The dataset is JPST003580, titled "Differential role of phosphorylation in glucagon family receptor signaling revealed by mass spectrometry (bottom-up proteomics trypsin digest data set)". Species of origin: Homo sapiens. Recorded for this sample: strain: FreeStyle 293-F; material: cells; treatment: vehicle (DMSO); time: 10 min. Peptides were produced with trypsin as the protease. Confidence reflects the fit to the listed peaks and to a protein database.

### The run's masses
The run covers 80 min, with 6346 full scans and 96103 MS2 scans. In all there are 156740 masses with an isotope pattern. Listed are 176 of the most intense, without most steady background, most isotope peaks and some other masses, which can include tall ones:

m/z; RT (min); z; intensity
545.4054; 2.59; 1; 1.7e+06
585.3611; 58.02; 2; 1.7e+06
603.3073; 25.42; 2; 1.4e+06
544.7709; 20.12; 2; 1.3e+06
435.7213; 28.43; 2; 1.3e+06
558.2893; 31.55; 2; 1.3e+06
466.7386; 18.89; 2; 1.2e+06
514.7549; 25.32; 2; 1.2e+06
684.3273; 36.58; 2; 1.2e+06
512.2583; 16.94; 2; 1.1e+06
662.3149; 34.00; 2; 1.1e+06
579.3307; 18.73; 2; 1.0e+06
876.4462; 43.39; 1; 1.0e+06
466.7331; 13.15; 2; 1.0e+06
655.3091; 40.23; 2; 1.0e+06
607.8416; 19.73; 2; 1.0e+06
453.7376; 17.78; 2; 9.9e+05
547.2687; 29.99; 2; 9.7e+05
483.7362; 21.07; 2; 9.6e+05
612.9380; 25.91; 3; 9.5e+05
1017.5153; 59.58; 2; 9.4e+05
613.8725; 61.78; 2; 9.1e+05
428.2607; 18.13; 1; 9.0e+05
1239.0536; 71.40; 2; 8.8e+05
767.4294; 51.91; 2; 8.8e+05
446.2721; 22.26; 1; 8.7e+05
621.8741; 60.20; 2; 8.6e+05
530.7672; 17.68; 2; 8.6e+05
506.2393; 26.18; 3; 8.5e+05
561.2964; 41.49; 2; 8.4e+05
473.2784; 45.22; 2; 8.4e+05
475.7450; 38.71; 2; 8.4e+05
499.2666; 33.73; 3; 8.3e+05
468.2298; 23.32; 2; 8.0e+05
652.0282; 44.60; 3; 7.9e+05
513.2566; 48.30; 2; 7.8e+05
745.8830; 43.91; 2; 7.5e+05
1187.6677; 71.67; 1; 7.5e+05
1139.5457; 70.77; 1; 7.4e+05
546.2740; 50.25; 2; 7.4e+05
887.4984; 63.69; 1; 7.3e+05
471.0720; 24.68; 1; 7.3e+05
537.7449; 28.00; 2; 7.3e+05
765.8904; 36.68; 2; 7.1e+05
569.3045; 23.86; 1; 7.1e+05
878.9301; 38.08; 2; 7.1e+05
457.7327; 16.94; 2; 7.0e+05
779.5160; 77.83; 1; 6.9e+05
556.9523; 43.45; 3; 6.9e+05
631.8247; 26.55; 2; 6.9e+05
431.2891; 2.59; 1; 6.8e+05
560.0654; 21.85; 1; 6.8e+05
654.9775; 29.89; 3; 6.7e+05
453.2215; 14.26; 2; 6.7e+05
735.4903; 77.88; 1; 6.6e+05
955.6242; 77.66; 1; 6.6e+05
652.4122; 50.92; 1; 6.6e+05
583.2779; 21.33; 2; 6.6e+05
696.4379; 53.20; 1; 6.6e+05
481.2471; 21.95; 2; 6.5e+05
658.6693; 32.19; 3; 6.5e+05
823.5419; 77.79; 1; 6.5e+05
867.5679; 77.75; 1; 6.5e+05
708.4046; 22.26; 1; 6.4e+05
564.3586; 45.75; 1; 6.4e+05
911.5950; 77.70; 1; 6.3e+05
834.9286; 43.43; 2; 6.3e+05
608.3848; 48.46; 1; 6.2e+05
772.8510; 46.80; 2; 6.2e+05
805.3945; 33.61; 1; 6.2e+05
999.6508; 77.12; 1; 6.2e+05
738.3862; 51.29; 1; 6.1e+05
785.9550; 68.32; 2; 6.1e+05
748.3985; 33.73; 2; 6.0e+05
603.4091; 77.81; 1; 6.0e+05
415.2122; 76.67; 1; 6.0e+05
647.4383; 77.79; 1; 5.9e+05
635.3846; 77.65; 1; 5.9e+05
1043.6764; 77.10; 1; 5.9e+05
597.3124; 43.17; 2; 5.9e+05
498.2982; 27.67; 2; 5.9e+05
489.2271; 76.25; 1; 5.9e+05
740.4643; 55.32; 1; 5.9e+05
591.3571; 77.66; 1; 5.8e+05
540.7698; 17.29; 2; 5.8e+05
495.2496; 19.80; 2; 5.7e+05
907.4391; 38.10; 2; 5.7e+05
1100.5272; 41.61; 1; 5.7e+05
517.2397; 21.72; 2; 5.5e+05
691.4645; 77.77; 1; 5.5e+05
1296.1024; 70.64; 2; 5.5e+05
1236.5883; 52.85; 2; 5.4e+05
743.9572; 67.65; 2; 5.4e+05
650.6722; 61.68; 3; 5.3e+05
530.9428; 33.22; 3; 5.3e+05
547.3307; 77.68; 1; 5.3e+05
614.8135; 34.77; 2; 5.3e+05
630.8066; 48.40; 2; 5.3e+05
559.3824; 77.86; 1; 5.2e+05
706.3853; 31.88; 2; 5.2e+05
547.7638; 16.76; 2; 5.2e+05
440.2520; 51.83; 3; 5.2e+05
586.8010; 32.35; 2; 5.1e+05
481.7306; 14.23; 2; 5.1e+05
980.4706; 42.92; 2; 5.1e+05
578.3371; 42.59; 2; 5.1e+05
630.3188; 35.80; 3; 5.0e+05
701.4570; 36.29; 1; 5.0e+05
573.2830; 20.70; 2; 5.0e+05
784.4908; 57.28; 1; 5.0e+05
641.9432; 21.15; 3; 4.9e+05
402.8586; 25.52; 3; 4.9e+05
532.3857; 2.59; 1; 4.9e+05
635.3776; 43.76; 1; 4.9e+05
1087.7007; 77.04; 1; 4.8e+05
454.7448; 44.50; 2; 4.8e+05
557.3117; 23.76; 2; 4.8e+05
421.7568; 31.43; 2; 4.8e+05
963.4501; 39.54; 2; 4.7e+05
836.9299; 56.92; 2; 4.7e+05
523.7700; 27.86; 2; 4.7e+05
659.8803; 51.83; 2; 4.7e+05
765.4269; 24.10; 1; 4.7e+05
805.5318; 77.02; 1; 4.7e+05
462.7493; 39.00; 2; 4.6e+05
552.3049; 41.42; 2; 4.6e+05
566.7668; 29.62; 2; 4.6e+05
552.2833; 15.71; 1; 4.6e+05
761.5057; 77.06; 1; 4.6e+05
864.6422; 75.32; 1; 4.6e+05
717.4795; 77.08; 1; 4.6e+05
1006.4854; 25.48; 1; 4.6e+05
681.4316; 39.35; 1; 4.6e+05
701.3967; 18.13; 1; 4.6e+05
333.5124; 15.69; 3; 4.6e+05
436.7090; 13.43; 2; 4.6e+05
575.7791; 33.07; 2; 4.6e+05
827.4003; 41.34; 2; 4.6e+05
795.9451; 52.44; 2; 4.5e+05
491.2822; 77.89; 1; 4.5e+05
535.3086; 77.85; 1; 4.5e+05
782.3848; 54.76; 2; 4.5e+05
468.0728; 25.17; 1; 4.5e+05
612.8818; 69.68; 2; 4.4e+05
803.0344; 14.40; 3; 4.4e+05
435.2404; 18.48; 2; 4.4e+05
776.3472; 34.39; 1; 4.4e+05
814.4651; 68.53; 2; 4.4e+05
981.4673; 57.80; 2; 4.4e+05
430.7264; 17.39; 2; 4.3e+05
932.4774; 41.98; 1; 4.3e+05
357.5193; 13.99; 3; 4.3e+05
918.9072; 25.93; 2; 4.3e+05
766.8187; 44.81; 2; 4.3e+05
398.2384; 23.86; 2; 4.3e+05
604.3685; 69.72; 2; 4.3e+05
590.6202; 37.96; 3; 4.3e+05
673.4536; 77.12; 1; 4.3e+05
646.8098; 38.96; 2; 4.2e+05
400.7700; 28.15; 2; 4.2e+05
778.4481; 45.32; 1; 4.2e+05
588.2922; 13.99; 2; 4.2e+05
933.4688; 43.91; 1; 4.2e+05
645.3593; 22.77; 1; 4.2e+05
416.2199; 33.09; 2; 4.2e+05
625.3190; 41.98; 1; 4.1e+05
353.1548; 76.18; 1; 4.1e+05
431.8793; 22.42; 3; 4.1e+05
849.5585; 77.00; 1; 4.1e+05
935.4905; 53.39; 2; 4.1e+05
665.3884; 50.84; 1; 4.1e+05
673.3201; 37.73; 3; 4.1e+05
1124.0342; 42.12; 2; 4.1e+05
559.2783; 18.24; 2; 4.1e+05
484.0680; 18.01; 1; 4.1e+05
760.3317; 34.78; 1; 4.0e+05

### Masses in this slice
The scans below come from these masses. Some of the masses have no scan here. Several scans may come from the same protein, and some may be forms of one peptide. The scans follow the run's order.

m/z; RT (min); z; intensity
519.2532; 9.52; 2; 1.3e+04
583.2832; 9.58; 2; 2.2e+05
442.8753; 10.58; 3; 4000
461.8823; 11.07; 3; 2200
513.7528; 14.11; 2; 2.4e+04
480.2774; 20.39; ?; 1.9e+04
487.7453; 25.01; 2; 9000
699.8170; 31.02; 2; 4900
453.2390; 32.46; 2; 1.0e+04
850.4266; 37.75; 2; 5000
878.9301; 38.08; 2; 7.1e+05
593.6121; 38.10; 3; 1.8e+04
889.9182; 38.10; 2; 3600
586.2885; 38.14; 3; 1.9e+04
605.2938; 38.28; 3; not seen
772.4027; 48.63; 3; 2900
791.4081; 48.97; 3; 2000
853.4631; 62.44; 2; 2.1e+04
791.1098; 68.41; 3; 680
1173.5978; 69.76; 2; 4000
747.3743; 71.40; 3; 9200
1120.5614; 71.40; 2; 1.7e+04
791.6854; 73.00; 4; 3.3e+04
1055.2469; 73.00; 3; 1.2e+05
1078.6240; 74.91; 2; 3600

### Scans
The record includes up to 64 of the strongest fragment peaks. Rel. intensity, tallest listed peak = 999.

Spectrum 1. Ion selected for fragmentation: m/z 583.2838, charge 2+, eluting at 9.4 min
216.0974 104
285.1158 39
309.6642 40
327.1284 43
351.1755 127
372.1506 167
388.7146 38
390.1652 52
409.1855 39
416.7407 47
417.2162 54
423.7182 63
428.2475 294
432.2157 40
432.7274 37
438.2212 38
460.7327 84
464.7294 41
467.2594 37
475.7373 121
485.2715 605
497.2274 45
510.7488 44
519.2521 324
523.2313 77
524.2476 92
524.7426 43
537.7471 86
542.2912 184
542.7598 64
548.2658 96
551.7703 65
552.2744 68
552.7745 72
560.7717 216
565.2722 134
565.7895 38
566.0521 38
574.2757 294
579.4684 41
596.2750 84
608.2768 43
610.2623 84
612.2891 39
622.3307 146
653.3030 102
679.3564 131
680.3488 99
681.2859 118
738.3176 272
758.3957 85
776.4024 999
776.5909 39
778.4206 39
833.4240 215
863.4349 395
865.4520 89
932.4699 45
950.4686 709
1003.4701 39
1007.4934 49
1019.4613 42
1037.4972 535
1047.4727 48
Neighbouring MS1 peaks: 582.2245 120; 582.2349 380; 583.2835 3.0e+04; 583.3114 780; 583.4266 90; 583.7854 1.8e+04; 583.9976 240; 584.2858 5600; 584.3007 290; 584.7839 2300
ID: [Carbamidomethyl]-ASSSPGHGPPSK
Estimated confidence: more likely than not, 80%
Ions assigned: 216.10 (b2), 285.12 (b3-H2O), 372.15 (b4-H2O), 390.17 (b4), 409.19 (b9-H2O++), 428.25 (y4), 432.22 (y9++), 467.26 (y5-H2O), 475.74 (y10++), 485.27 (y5), 519.25 (y11++), 574.28 (precursor-H2O++), 622.33 (y6), 653.30 (a7), 679.36 (y7), 681.29 (b7), 738.32 (b8), 758.40 (y8-H2O), 776.40 (y8), 863.43 (y9), 950.47 (y10), 1019.46 (b11), 1037.50 (y11)

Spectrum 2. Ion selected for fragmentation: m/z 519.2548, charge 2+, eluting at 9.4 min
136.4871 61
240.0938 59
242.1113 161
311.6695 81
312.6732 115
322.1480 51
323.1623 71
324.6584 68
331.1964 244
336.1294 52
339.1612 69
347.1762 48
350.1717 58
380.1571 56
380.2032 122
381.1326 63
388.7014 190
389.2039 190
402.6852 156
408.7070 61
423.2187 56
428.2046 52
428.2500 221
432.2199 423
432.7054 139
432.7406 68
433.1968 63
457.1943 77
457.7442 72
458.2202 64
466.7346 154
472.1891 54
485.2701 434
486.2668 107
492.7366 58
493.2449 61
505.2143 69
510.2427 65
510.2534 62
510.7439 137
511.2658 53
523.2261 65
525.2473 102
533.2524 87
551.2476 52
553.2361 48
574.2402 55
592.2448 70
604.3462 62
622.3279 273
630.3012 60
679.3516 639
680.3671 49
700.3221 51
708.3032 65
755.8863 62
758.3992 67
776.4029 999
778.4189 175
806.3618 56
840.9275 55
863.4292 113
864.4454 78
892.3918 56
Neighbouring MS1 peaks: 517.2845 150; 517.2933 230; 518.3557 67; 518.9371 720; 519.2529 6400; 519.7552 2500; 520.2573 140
ID: SSSPGHGPPSK
Estimated confidence: almost certain, 99%
Ions assigned: 242.11 (int SPG), 311.67 (y6++), 331.20 (y3), 388.70 (y8++), 389.20 (y8++ isotope), 402.69 (b9++), 423.22 (y9-H2O++), 428.25 (y4), 432.22 (y9++), 466.73 (y10-H2O++), 485.27 (y5), 510.25 (precursor-H2O++), 510.74 (precursor-NH3++), 553.24 (b6), 592.24 (b7-H2O), 622.33 (y6), 679.35 (y7), 758.40 (y8-H2O), 776.40 (y8), 863.43 (y9)

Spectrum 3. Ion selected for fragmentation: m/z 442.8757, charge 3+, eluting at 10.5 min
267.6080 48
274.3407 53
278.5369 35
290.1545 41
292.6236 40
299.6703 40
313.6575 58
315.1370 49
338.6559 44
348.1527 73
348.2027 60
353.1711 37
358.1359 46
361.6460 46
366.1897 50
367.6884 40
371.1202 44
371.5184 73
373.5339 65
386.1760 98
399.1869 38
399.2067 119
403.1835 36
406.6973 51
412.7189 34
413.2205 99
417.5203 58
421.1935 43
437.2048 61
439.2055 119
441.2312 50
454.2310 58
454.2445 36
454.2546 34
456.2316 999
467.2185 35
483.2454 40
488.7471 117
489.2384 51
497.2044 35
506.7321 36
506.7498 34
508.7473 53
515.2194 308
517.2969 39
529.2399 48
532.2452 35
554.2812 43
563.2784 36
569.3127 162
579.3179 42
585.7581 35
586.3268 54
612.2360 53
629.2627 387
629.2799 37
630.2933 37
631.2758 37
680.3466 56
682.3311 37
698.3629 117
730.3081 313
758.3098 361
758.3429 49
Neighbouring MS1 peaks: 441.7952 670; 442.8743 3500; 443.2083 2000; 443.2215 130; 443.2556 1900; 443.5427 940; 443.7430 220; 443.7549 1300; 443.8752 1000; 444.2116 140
ID: DRNENEIGHSR
Estimated confidence: almost certain, 99%
Ions assigned: 315.14 (b5++), 358.14 (int NEN), 386.18 (b3), 399.21 (y3), 406.70 (y7++), 437.20 (precursor-NH3+++), 439.21 (y4-NH3), 456.23 (y4), 497.20 (b4-H2O), 515.22 (b4), 569.31 (y5), 612.24 (b5-NH3), 629.26 (b5), 680.35 (y6-H2O), 698.36 (y6), 730.31 (a6), 758.31 (b6)

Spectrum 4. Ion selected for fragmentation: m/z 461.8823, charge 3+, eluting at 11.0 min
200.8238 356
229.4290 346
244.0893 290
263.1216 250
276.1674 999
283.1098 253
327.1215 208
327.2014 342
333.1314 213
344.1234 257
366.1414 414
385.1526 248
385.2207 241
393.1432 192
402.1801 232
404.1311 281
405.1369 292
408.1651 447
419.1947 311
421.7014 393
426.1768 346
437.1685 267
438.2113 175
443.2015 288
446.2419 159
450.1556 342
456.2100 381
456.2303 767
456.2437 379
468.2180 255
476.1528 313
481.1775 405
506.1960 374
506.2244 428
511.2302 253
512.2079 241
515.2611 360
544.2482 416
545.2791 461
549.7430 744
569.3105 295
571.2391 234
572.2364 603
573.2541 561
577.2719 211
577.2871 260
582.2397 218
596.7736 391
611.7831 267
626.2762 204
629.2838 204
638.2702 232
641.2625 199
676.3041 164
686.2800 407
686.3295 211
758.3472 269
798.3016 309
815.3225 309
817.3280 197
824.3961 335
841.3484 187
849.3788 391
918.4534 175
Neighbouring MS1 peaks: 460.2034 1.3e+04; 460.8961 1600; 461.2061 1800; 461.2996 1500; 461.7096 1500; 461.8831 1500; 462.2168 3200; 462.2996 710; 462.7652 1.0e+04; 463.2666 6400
ID: D[Carbamidomethyl]RNENEIGHSR
Estimated confidence: less likely, 20%
Alternatives: [Carbamidomethyl]-DRNENEIGHSR (less likely, 15%); DRNE[Carbamidomethyl]NEIGHSR (less likely, 5%)
Same sequence; the site is what is uncertain.
Ions assigned (top candidate): 408.17 (b6++), 426.18 (b3-NH3), 438.21 (y4-H2O), 443.20 (b3), 456.21 (precursor-NH3+++), 456.23 (y4), 569.31 (y5), 572.24 (b4), 686.28 (b5), 798.30 (b6-NH3), 815.32 (b6)

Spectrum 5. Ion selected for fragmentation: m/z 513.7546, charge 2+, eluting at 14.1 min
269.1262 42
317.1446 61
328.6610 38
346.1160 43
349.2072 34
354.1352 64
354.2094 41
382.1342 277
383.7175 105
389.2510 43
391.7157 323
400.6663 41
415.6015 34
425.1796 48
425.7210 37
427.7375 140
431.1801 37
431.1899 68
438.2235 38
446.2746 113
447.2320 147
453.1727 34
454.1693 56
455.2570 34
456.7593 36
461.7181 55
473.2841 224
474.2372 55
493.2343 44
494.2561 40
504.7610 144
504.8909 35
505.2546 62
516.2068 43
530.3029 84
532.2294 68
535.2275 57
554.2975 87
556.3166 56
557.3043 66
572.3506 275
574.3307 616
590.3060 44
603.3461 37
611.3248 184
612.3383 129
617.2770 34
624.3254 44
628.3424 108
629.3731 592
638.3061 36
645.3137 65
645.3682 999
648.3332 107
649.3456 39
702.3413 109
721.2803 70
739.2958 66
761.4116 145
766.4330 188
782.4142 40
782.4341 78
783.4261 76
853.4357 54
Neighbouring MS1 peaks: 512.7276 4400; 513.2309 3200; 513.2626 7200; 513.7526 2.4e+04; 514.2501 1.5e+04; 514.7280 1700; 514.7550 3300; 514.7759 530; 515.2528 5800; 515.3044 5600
ID: DEHAQGTLR
Estimated confidence: almost certain, 99%
Ions assigned: 354.14 (a3), 382.13 (b3), 389.25 (y3), 391.72 (y7++), 425.18 (a4), 446.27 (y4), 447.23 (y8-H2O++), 453.17 (b4), 556.32 (y5-H2O), 557.30 (y5-NH3), 574.33 (y5), 628.34 (y6-NH3), 645.37 (y6), 721.28 (b7-H2O), 739.30 (b7), 782.43 (y7)

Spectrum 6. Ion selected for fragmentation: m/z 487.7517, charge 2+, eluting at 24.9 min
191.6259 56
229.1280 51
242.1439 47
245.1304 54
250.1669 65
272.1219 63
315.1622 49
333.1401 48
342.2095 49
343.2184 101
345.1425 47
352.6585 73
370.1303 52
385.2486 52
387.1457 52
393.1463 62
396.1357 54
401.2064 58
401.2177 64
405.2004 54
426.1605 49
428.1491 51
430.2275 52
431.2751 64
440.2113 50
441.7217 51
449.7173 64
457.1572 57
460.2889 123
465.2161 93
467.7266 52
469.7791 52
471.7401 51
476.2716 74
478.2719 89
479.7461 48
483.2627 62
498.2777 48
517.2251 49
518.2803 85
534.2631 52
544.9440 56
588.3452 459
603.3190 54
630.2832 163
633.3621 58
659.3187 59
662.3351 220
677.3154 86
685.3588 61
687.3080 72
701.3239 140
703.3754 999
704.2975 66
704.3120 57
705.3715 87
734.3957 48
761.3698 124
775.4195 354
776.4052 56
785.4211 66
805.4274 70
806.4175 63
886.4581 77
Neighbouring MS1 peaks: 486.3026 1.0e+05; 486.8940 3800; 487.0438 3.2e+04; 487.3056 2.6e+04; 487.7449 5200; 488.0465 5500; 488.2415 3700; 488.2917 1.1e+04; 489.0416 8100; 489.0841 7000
ID: unknown

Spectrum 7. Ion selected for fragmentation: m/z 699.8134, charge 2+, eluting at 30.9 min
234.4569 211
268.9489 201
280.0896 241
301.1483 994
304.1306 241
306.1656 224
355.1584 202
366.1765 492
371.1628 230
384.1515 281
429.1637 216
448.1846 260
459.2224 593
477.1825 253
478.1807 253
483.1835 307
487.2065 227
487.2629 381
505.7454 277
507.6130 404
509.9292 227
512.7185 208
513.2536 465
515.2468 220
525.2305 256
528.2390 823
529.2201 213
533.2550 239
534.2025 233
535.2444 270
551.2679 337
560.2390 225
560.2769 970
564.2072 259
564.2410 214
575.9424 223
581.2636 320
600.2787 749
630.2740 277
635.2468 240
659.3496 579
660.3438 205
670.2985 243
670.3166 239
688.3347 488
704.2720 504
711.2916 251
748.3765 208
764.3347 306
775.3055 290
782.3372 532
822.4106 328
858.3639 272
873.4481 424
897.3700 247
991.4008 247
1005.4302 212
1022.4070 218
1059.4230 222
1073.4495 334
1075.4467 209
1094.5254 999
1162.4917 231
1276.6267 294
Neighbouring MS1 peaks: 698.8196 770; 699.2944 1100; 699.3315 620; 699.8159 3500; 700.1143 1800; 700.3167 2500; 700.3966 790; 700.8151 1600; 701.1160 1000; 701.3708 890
ID: SNVASSAAC[Carbamidomethyl]SSASSL
Estimated confidence: almost certain, 99%
Ions assigned: 301.15 (b3), 306.17 (y3), 355.16 (b4-NH3), 459.22 (b5), 528.24 (b6-H2O), 529.22 (b6-NH3), 533.26 (y6-H2O), 551.27 (y6), 670.32 (b8-H2O), 688.33 (b8), 711.29 (y7), 764.33 (y8-H2O), 782.34 (y8), 1022.41 (b11), 1075.45 (b12-H2O), 1162.49 (b13-H2O)

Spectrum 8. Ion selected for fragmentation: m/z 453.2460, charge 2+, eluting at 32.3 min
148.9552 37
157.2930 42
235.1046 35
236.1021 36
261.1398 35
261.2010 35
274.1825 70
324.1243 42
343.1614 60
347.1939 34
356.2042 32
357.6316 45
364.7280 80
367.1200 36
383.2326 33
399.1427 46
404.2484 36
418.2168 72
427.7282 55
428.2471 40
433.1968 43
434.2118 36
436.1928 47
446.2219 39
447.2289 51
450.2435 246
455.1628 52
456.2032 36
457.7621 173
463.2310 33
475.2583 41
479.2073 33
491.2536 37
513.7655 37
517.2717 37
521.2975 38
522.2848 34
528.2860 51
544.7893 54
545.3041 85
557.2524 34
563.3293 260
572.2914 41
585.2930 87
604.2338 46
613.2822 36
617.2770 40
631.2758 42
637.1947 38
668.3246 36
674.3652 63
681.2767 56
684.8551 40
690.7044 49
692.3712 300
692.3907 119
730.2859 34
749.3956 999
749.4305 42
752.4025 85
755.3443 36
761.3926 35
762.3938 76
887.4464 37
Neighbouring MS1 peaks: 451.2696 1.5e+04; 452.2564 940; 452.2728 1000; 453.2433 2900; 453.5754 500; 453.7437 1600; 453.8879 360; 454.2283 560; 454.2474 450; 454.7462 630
ID: no confident match

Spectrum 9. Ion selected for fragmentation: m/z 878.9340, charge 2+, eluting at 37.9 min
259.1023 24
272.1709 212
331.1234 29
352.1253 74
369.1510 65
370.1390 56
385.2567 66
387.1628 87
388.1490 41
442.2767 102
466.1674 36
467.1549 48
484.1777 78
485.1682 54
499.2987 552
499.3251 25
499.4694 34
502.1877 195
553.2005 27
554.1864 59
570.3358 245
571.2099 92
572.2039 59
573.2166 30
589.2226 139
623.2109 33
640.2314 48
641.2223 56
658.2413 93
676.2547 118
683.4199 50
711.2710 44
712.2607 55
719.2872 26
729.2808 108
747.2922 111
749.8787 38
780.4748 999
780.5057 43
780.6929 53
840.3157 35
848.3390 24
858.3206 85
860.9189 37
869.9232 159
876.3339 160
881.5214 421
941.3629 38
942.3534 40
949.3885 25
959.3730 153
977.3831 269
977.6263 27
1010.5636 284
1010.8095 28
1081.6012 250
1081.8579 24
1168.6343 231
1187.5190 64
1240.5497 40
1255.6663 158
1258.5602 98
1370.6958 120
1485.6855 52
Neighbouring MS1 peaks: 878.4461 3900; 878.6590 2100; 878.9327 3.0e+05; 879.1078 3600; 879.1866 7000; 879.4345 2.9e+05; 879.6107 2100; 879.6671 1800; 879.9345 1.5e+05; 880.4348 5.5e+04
ID: GGGSQDSSAETPLAGGLPR
Estimated confidence: almost certain, 99%
Ions assigned: 259.10 (b4), 272.17 (y2), 331.12 (int SQD), 369.15 (b5-H2O), 370.14 (b5-NH3), 385.26 (y3), 387.16 (b5), 388.15 (int GSQD), 442.28 (y4), 484.18 (b6-H2O), 485.17 (b6-NH3), 499.30 (y5), 502.19 (b6), 570.34 (y6), 571.21 (b7-H2O), 589.22 (b7), 658.24 (b8-H2O), 676.25 (b8), 683.42 (y7), 729.28 (b9-H2O), 747.29 (b9), 749.88 (y15++), 780.47 (y8), 848.34 (a10), 858.32 (b10-H2O), 869.92 (precursor-H2O++), 876.33 (b10), 881.52 (y9), 949.39 (a11), 959.37 (b11-H2O), 977.38 (b11), 1010.56 (y10), 1081.60 (y11), 1168.63 (y12), 1187.52 (b13), 1240.55 (b14-H2O), 1255.67 (y13), 1258.56 (b14), 1370.70 (y14), 1485.69 (b17)

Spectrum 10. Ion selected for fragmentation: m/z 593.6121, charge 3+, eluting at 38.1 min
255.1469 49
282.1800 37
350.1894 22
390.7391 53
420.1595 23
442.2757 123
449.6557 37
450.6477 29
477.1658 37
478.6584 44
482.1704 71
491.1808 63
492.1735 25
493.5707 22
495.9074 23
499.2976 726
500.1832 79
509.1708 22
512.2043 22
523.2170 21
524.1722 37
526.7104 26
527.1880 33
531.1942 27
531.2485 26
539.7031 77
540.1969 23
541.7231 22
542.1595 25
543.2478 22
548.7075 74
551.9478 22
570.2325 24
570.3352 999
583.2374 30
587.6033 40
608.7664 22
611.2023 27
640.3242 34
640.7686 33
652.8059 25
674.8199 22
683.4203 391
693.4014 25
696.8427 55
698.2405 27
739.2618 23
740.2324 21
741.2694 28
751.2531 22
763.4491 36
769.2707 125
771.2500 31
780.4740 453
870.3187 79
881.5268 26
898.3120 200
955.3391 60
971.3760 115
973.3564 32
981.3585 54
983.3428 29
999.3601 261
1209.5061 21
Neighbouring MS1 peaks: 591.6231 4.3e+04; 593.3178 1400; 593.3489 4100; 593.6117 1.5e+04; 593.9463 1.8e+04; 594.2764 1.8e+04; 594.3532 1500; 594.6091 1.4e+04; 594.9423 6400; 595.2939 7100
Compared with scan 9, this peptide measures about 21.96 Da heavier. Recurring here: scan 9's y4, y5, y6, y7, y8 and y9. Moved by the same mass: scan 9's b9 to 769.27, b10 to 898.31, b11 to 999.36, b13 to 1209.51.
ID: GGGSQDSSAETPLAGGLPR and a sodium ion in place of a proton (+21.982 Da), position not fixed by the fragments
Estimated confidence: highly likely, 90%
Ions assigned: 255.15 (y2-NH3), 282.18 (int PLA), 390.74 (y8++), 442.28 (y4), 499.30 (y5), 524.17 (b6), 570.34 (y6), 587.60 (precursor-H2O+++), 611.20 (b7), 683.42 (y7), 696.84 (y14++), 698.24 (b8), 751.25 (b9-H2O), 763.45 (y8-NH3), 769.27 (b9), 780.47 (y8), 870.32 (a10), 881.53 (y9), 898.31 (b10), 981.36 (b11-H2O), 999.36 (b11), 1209.51 (b13)

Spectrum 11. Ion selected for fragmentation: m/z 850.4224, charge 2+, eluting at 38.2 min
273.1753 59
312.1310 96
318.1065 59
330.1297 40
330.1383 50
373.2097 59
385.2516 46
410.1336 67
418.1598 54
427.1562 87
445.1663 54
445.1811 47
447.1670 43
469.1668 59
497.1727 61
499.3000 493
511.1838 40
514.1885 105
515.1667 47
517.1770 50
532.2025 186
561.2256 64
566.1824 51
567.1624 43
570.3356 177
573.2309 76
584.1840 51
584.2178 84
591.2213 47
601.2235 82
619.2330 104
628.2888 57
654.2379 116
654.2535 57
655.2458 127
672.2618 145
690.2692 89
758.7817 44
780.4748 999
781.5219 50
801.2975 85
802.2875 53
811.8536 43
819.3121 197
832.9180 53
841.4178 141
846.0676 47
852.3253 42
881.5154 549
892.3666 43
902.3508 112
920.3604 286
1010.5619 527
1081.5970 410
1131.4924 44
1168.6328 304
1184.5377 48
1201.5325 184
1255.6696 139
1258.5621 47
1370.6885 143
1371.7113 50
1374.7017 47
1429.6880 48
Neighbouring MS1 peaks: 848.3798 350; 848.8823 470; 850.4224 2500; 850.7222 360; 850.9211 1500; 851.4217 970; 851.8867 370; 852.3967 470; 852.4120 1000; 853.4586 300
Compared with scan 9, the neutral mass is about 57.02 Da lighter. The peaks in common include that scan's y6, y8, y9, y10, y11, y12, y13 and y14. Shifted by that mass: scan 9's b5 to 330.14 (b4 here), b6 to 445.17 (b5 here), b7 to 532.20 (b6 here), b8 to 619.23 (b7 here), b9 to 690.27 (b8 here).
ID: GGSQDSSAETPLAGGLPR
Estimated confidence: almost certain, 99%
Ions assigned: 312.13 (b4-H2O), 330.14 (b4), 385.25 (y3), 418.16 (int SQDS), 427.16 (b5-H2O), 445.17 (b5), 499.30 (y5), 514.19 (b6-H2O), 515.17 (b6-NH3), 532.20 (b6), 570.34 (y6), 601.22 (b7-H2O), 619.23 (b7), 672.26 (b8-H2O), 690.27 (b8), 780.47 (y8), 801.30 (b9-H2O), 802.29 (b9-NH3), 819.31 (b9), 841.42 (precursor-H2O++), 881.52 (y9), 892.37 (a10), 902.35 (b10-H2O), 920.36 (b10), 1010.56 (y10), 1081.60 (y11), 1168.63 (y12), 1201.53 (b13), 1255.67 (y13), 1258.56 (b14), 1370.69 (y14)

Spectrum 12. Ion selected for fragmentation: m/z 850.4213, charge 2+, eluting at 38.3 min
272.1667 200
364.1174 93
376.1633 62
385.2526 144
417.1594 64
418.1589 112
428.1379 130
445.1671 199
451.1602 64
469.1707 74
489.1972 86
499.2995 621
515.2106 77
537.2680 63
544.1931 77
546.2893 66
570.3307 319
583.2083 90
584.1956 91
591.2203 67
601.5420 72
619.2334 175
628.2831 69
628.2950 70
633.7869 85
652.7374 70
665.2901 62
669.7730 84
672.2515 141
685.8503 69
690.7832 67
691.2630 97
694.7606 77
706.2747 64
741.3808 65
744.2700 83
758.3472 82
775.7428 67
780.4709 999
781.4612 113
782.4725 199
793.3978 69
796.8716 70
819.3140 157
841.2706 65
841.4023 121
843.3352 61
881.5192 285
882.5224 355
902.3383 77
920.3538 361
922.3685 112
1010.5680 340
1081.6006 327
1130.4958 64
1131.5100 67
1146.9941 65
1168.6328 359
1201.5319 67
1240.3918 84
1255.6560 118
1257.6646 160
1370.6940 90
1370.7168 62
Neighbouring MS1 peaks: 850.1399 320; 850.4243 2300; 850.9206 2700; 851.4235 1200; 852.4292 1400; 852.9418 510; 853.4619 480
The same precursor as scan 11 and at about the same time. The peaks in common include scan 11's y6, y8, y9, y10, y11, y12, y13 and y14.
ID: GGSQDSSAETPLAGGLPR
Estimated confidence: almost certain, 99%
Ions assigned: 272.17 (y2), 385.25 (y3), 418.16 (int SQDS), 428.14 (b5-NH3), 445.17 (b5), 499.30 (y5), 570.33 (y6), 619.23 (b7), 672.25 (b8-H2O), 685.85 (y14++), 780.47 (y8), 793.40 (y16++), 819.31 (b9), 841.40 (precursor-H2O++), 881.52 (y9), 902.34 (b10-H2O), 920.35 (b10), 1010.57 (y10), 1081.60 (y11), 1130.50 (b12), 1168.63 (y12), 1201.53 (b13), 1255.66 (y13), 1370.69 (y14)

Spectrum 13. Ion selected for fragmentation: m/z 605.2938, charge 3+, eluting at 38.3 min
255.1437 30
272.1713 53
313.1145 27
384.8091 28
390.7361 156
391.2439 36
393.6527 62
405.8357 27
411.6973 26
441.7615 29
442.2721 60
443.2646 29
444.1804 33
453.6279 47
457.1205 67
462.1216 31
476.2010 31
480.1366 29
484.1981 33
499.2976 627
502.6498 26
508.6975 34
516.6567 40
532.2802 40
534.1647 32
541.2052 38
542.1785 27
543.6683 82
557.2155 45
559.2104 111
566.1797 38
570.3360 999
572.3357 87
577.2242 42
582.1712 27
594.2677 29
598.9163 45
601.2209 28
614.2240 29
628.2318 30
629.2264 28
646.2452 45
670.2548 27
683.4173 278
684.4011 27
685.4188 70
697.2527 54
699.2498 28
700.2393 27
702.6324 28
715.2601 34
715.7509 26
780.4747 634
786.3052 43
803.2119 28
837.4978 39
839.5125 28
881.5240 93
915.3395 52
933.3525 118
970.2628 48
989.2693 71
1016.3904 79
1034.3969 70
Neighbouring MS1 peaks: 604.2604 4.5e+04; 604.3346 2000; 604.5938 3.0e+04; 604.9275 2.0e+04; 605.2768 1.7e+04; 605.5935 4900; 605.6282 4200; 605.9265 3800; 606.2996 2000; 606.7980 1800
Relative to scan 9, the neutral mass is about 57.01 Da heavier. Recurring here: scan 9's y2, y4, y5, y6, y7, y8 and y9. Shifted by that mass: scan 9's b5 to 444.18, b10 to 933.35, b11 to 1034.40.
ID: [Carbamidomethyl]-GGGSQDSSAETPLAGGLPR
Estimated confidence: more likely than not, 70%
Ions assigned: 255.14 (y2-NH3), 272.17 (y2), 390.74 (y8++), 442.27 (y4), 444.18 (b5), 499.30 (y5), 541.21 (b6-H2O), 542.18 (b6-NH3), 559.21 (b6), 570.34 (y6), 628.23 (b7-H2O), 629.23 (b7-NH3), 646.25 (b7), 683.42 (y7), 715.26 (b8-H2O), 780.47 (y8), 786.31 (b9-H2O), 881.52 (y9), 915.34 (b10-H2O), 933.35 (b10), 1016.39 (b11-H2O), 1034.40 (b11)

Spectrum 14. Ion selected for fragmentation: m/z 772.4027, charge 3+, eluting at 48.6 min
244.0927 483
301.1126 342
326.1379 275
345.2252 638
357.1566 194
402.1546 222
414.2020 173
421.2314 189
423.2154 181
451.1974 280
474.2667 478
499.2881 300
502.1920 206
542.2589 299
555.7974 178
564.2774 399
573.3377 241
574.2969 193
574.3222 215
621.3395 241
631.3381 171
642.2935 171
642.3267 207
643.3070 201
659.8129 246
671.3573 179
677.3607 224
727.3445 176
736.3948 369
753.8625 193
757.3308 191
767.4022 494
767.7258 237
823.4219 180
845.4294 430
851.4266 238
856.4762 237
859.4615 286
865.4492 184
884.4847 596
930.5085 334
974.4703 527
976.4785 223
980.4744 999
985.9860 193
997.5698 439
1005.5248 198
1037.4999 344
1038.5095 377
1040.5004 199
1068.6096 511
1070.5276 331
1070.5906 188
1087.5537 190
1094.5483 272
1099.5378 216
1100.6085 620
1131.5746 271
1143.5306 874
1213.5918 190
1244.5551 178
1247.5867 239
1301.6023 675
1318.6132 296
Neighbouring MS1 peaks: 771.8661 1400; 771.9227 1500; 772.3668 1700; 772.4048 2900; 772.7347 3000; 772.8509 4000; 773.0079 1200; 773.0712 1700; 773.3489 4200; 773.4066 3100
ID: KIDGQQTIIAC[Carbamidomethyl]IESHQFQAK
Estimated confidence: highly likely, 90%
Ions assigned: 414.20 (int IDGQ), 423.22 (y7++), 499.29 (b9++), 621.34 (y5), 659.81 (y11++), 671.36 (b12++), 823.42 (y14++), 845.43 (y7), 884.48 (b8), 974.47 (y8), 976.48 (b17-H2O++), 997.57 (b9), 1037.50 (y18++), 1068.61 (b10), 1070.53 (y9-NH3), 1087.55 (y9), 1247.59 (y10), 1301.60 (y11-NH3), 1318.61 (y11)
Likely interfering peptide: DQGTYEDYVEGLR [z=2] - 244.09 (b2), 301.11 (b3), 345.23 (y3), 474.27 (y4), 573.34 (y5), 736.39 (y6), 851.43 (y7), 980.47 (y8), 1143.53 (y9)

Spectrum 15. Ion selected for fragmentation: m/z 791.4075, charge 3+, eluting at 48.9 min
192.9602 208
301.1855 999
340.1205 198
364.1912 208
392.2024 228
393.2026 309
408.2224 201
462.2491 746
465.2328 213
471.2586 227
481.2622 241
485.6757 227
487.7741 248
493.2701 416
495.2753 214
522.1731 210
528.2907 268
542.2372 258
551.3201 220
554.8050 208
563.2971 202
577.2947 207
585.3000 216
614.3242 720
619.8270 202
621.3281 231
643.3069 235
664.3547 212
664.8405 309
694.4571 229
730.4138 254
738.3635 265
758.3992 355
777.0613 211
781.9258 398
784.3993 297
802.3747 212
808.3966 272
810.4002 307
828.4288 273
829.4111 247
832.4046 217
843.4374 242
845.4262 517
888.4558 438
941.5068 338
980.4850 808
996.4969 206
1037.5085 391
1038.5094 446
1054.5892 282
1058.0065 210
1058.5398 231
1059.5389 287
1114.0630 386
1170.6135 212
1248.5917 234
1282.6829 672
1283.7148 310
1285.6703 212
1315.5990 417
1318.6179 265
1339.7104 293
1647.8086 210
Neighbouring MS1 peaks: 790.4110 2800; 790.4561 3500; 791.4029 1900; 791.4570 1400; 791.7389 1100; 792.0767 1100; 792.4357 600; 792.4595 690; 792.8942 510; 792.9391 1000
Against scan 14, the neutral mass is about 57.01 Da heavier. The peaks in common include scan 14's y5, y7, y11 and y18++. Shifted by that mass: scan 14's b8 to 941.51, b9 to 1054.59.
ID: [Carbamidomethyl]-KIDGQQTIIAC[Carbamidomethyl]IESHQFQAK
Estimated confidence: about even, 60%
Alternatives: K[Carbamidomethyl]IDGQQTIIAC[Carbamidomethyl]IESHQFQAK (less likely, 10%)
Same sequence; the site is what is uncertain.
Ions assigned (top candidate): 364.19 (b6++), 462.25 (b8-H2O++), 471.26 (b4), 493.27 (y4), 554.81 (b10-NH3++), 621.33 (y5), 758.40 (y6), 810.40 (b7-H2O), 828.43 (b7), 845.43 (y7), 941.51 (b8), 1037.51 (y18++), 1054.59 (b9), 1285.67 (b11), 1318.62 (y11)

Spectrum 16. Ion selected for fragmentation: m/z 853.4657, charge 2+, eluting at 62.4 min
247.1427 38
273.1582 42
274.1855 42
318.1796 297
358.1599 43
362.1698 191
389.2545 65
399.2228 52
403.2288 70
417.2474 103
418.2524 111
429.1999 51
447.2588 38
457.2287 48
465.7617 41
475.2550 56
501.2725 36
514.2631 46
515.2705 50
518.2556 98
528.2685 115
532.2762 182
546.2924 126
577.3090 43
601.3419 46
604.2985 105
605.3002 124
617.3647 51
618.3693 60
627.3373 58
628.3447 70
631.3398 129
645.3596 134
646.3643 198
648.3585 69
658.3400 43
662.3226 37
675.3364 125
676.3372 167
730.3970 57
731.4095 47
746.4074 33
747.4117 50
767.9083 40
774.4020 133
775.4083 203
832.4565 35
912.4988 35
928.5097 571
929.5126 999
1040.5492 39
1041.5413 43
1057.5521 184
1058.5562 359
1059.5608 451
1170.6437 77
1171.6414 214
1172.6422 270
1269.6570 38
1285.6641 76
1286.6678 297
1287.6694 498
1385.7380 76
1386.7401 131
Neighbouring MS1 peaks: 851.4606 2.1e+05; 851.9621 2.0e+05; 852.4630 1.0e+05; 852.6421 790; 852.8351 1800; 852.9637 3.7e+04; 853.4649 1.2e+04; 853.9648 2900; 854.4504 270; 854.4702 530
ID: no confident match

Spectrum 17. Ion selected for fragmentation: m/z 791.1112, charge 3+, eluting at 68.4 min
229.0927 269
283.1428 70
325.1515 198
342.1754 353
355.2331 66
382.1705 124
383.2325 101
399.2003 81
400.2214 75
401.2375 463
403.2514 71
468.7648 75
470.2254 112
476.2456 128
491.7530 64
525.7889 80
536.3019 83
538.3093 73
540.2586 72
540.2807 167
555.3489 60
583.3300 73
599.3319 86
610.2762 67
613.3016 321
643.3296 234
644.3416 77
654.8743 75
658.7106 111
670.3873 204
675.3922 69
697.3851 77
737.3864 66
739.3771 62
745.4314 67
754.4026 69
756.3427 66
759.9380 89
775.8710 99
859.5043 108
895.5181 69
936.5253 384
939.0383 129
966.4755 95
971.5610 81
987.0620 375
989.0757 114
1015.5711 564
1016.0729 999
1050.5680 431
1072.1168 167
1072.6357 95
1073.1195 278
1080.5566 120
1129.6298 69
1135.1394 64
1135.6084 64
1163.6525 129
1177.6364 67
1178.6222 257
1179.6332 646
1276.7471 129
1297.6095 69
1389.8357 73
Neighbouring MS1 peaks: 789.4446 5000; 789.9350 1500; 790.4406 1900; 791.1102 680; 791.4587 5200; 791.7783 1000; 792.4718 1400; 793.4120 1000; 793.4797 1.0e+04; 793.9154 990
ID: NNLGPSASLQLLLNPLLHGSAGGK
Estimated confidence: highly likely, 90%
Ions assigned: 229.09 (b2), 325.15 (b3-NH3), 342.18 (b3), 355.23 (int LQL), 382.17 (b4-NH3), 399.20 (b4), 400.22 (int ASLQ), 468.76 (y10++), 476.25 (y6), 525.79 (y11++), 613.30 (y7), 859.50 (y17++), 936.53 (y10), 987.06 (y20++), 1015.57 (y21++), 1016.07 (y21++ isotope), 1050.57 (y11), 1072.12 (y22++), 1163.65 (y12), 1276.75 (y13), 1389.84 (y14)

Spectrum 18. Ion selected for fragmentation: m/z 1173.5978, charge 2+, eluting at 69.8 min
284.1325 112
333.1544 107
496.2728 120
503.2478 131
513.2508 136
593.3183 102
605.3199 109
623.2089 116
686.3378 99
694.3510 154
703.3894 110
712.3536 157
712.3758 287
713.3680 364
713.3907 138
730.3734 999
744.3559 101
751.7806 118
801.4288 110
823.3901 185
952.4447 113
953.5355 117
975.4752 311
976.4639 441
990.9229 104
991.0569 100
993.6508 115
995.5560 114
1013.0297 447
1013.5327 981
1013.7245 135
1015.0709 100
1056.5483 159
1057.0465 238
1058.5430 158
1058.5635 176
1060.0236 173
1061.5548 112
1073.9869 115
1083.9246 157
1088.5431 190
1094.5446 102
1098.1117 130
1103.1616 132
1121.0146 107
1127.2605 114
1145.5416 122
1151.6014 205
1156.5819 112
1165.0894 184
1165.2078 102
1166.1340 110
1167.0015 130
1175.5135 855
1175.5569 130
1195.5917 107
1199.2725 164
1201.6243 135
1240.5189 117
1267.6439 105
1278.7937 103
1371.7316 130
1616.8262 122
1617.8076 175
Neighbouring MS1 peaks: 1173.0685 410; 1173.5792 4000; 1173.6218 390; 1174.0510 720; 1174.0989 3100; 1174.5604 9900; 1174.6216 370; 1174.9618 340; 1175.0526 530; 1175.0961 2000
ID: SFSPPTLPGNFLIAGSWANDVR
Estimated confidence: more likely than not, 70%
Ions assigned: 503.25 (y4), 712.38 (b7-H2O), 730.37 (b7), 975.48 (y9), 1013.03 (y19++), 1013.53 (y19++ isotope), 1056.55 (y20++), 1057.05 (y20++ isotope), 1088.54 (y10), 1145.54 (b11), 1165.09 (precursor-NH3++), 1201.62 (y11), 1371.73 (b13), 1616.83 (y15)

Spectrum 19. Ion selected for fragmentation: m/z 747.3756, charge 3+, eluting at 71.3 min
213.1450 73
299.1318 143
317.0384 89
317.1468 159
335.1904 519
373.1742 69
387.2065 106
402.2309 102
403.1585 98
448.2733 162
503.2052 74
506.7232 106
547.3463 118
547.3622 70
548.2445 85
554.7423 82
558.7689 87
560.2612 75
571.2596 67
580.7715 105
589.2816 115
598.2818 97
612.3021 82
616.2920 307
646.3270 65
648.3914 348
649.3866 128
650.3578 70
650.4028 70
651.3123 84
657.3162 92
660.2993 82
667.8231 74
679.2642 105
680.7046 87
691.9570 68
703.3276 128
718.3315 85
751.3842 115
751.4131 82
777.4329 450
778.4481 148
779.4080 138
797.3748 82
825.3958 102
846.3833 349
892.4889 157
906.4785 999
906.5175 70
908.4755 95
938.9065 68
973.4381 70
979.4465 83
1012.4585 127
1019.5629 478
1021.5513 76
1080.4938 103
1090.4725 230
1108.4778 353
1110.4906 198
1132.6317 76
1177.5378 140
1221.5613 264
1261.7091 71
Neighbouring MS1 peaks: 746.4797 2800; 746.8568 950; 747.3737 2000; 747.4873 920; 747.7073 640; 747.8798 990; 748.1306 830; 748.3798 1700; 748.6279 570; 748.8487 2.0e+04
ID: TSQIGESFEEILEETVISTK
Estimated confidence: almost certain, 99%
Ions assigned: 299.13 (b3-H2O), 317.15 (b3), 335.19 (y3), 448.27 (y4), 547.35 (y5), 598.28 (b6-H2O), 616.29 (b6), 648.39 (y6), 703.33 (b7), 777.43 (y7), 906.48 (y8), 979.45 (b9), 1019.56 (y9), 1090.47 (b10-H2O), 1108.48 (b10), 1132.63 (y10), 1221.56 (b11), 1261.71 (y11)

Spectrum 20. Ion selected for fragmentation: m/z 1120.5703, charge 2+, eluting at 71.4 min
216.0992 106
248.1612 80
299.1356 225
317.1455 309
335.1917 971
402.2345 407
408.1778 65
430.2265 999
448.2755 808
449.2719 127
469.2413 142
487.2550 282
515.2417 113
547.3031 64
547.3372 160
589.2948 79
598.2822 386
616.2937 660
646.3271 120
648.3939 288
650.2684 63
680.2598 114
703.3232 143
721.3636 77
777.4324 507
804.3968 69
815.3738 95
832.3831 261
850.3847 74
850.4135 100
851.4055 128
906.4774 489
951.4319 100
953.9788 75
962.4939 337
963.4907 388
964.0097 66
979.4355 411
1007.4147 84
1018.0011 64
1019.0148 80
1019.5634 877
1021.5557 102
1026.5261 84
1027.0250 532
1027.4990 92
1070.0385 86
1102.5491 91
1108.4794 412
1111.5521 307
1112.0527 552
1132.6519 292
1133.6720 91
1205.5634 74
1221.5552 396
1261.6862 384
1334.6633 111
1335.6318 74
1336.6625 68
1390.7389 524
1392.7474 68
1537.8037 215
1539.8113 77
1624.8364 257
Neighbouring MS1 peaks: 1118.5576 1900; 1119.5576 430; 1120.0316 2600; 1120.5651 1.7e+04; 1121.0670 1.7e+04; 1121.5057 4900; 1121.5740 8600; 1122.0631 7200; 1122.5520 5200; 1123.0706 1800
The same neutral mass as scan 19, at another charge and at about the same time. Recurring here: scan 19's y4, y5, y6, y7, y8, y9, y10 and y11.
ID: TSQIGESFEEILEETVISTK
Estimated confidence: almost certain, 99%
Ions assigned: 216.10 (int SQ), 248.16 (y2), 299.14 (b3-H2O), 317.15 (b3), 335.19 (y3), 402.23 (a4), 430.23 (b4), 448.28 (y4), 469.24 (b5-H2O), 487.26 (b5), 547.34 (y5), 598.28 (b6-H2O), 616.29 (b6), 648.39 (y6), 703.32 (b7), 777.43 (y7), 804.40 (y14-NH3++), 832.38 (b8-H2O), 850.38 (b8), 906.48 (y8), 953.98 (y17-NH3++), 962.49 (y17++), 979.44 (b9), 1018.00 (y18-NH3++), 1019.56 (y9), 1026.53 (y18++), 1070.04 (y19++), 1108.48 (b10), 1111.55 (precursor-H2O++), 1112.05 (precursor-NH3++), 1132.65 (y10), 1221.56 (b11), 1261.69 (y11), 1334.66 (b12), 1390.74 (y12), 1537.80 (y13), 1624.84 (y14)

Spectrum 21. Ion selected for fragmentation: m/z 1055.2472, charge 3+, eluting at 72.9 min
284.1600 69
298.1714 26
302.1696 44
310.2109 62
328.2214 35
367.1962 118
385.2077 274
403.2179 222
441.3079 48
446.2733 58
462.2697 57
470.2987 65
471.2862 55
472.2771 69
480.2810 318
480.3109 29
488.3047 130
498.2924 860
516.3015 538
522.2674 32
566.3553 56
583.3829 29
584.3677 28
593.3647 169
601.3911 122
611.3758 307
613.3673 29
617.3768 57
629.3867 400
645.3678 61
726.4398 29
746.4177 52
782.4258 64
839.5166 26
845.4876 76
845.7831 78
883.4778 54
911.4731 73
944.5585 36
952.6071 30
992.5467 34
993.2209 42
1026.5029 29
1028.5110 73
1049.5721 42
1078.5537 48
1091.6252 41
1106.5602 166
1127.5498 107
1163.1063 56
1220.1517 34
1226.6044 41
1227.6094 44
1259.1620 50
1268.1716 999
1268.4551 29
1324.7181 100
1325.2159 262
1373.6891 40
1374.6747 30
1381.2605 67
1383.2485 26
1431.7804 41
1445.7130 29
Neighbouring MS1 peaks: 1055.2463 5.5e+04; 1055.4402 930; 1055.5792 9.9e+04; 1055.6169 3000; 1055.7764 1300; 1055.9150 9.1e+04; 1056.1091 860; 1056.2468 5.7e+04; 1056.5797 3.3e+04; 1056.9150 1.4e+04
Compared with scan 5, this peptide measures about 2137.23 Da heavier. Recurring here: scan 5's y4, y6 and y7.
ID: STLTLIPLLGVHEVVFAFVTDEHAQGTLR
Estimated confidence: almost certain, 99%
Ions assigned: 284.16 (b3-H2O), 302.17 (b3), 310.21 (int LTL-H2O), 328.22 (int LTL), 385.21 (b4-H2O), 403.22 (b4), 441.31 (int LTLI), 446.27 (y4), 488.30 (a5), 498.29 (b5-H2O), 516.30 (b5), 601.39 (a6), 611.38 (b6-H2O), 617.38 (int PLLGVH), 629.39 (b6), 645.37 (y6), 726.44 (b7), 782.43 (y7), 839.52 (b8), 911.47 (y8), 952.61 (b9), 992.55 (y27+++), 1026.50 (y9), 1028.51 (y18++), 1049.57 (precursor-NH3+++), 1106.56 (y20++), 1127.55 (y10), 1163.11 (y21++), 1226.60 (y11), 1227.61 (y11 isotope), 1259.16 (y23-H2O++), 1268.17 (y23++), 1324.72 (y24++), 1325.22 (y24++ isotope), 1373.69 (y12), 1381.26 (y25++), 1431.78 (y26++)

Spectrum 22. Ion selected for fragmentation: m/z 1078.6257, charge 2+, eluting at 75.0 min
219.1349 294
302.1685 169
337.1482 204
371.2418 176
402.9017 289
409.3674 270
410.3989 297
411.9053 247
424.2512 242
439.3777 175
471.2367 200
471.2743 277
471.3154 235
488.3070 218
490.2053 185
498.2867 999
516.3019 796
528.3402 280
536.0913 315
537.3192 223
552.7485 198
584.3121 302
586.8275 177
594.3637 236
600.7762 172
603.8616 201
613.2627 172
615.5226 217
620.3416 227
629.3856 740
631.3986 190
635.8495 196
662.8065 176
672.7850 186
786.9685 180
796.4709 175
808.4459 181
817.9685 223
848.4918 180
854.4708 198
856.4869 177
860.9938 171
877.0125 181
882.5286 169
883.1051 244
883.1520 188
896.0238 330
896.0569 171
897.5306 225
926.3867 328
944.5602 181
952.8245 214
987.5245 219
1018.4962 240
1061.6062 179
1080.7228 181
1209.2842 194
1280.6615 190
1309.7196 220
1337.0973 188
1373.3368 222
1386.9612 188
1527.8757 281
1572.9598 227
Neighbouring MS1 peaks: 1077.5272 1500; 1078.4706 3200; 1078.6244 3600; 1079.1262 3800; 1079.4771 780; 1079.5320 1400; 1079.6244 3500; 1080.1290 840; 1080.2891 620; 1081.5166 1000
ID: STLTLIPLLGVHEVVFAFVT
Estimated confidence: about even, 40%
Ions assigned: 219.13 (y2), 302.17 (b3), 488.31 (a5), 498.29 (b5-H2O), 516.30 (b5), 584.31 (y5), 629.39 (b6), 786.97 (b15++), 896.02 (b17++), 1527.88 (y14), 1572.96 (b15)

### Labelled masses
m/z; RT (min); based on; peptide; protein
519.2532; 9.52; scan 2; SSSPGHGPPSK; GCGR
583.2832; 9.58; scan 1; [Carbamidomethyl]-ASSSPGHGPPSK (uncertain); GCGR, if the peptide is right
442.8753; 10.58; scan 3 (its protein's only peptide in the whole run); DRNENEIGHSR; SFXN2 (rests on one peptide)
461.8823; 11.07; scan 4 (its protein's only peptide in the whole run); D[Carbamidomethyl]RNENEIGHSR (only a guess); SFXN2, if the peptide is right (rests on one peptide)
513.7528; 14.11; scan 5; DEHAQGTLR; GCGR
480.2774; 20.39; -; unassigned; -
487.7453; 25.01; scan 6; unassigned; -
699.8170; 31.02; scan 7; SNVASSAAC[Carbamidomethyl]SSASSL; INA
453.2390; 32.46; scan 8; unassigned; -
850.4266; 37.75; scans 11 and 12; GGSQDSSAETPLAGGLPR; GCGR
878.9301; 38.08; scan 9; GGGSQDSSAETPLAGGLPR; GCGR
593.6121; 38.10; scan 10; GGGSQDSSAETPLAGGLPR with a sodium ion in place of a proton (+21.982 Da) (unlocalised); GCGR
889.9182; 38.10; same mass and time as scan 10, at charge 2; GGGSQDSSAETPLAGGLPR plus a sodium ion in place of a proton (+21.982 Da), site not determined; GCGR
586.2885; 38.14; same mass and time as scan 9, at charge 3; GGGSQDSSAETPLAGGLPR; GCGR
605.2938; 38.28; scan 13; [Carbamidomethyl]-GGGSQDSSAETPLAGGLPR (uncertain); GCGR, if the peptide is right
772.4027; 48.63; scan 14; KIDGQQTIIAC[Carbamidomethyl]IESHQFQAK; CAPZA2
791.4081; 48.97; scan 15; [Carbamidomethyl]-KIDGQQTIIAC[Carbamidomethyl]IESHQFQAK (uncertain); CAPZA2, if the peptide is right
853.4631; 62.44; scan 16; unassigned; -
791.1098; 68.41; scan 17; NNLGPSASLQLLLNPLLHGSAGGK; RAVER1
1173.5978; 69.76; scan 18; SFSPPTLPGNFLIAGSWANDVR (uncertain); RAE1, if the peptide is right
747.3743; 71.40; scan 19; TSQIGESFEEILEETVISTK; INA
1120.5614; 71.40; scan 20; TSQIGESFEEILEETVISTK; INA
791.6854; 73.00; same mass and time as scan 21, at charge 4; STLTLIPLLGVHEVVFAFVTDEHAQGTLR; GCGR
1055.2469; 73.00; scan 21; STLTLIPLLGVHEVVFAFVTDEHAQGTLR; GCGR
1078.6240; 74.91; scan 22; STLTLIPLLGVHEVVFAFVT (only a guess); GCGR, if the peptide is right

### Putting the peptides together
- Scans 2, 5, 9, 10, 11, 12 and 21: 5 peptides of Glucagon receptor (GCGR, P47871). These scans cover residues 350-378, 436-446 and 453-471 of its 477 residues. Scans 1, 13 and 22 may belong here too.
- Scans 7, 19 and 20: 2 peptides of Alpha-internexin (INA, Q16352). These scans cover residues 46-60 and 463-482 of its 499 residues.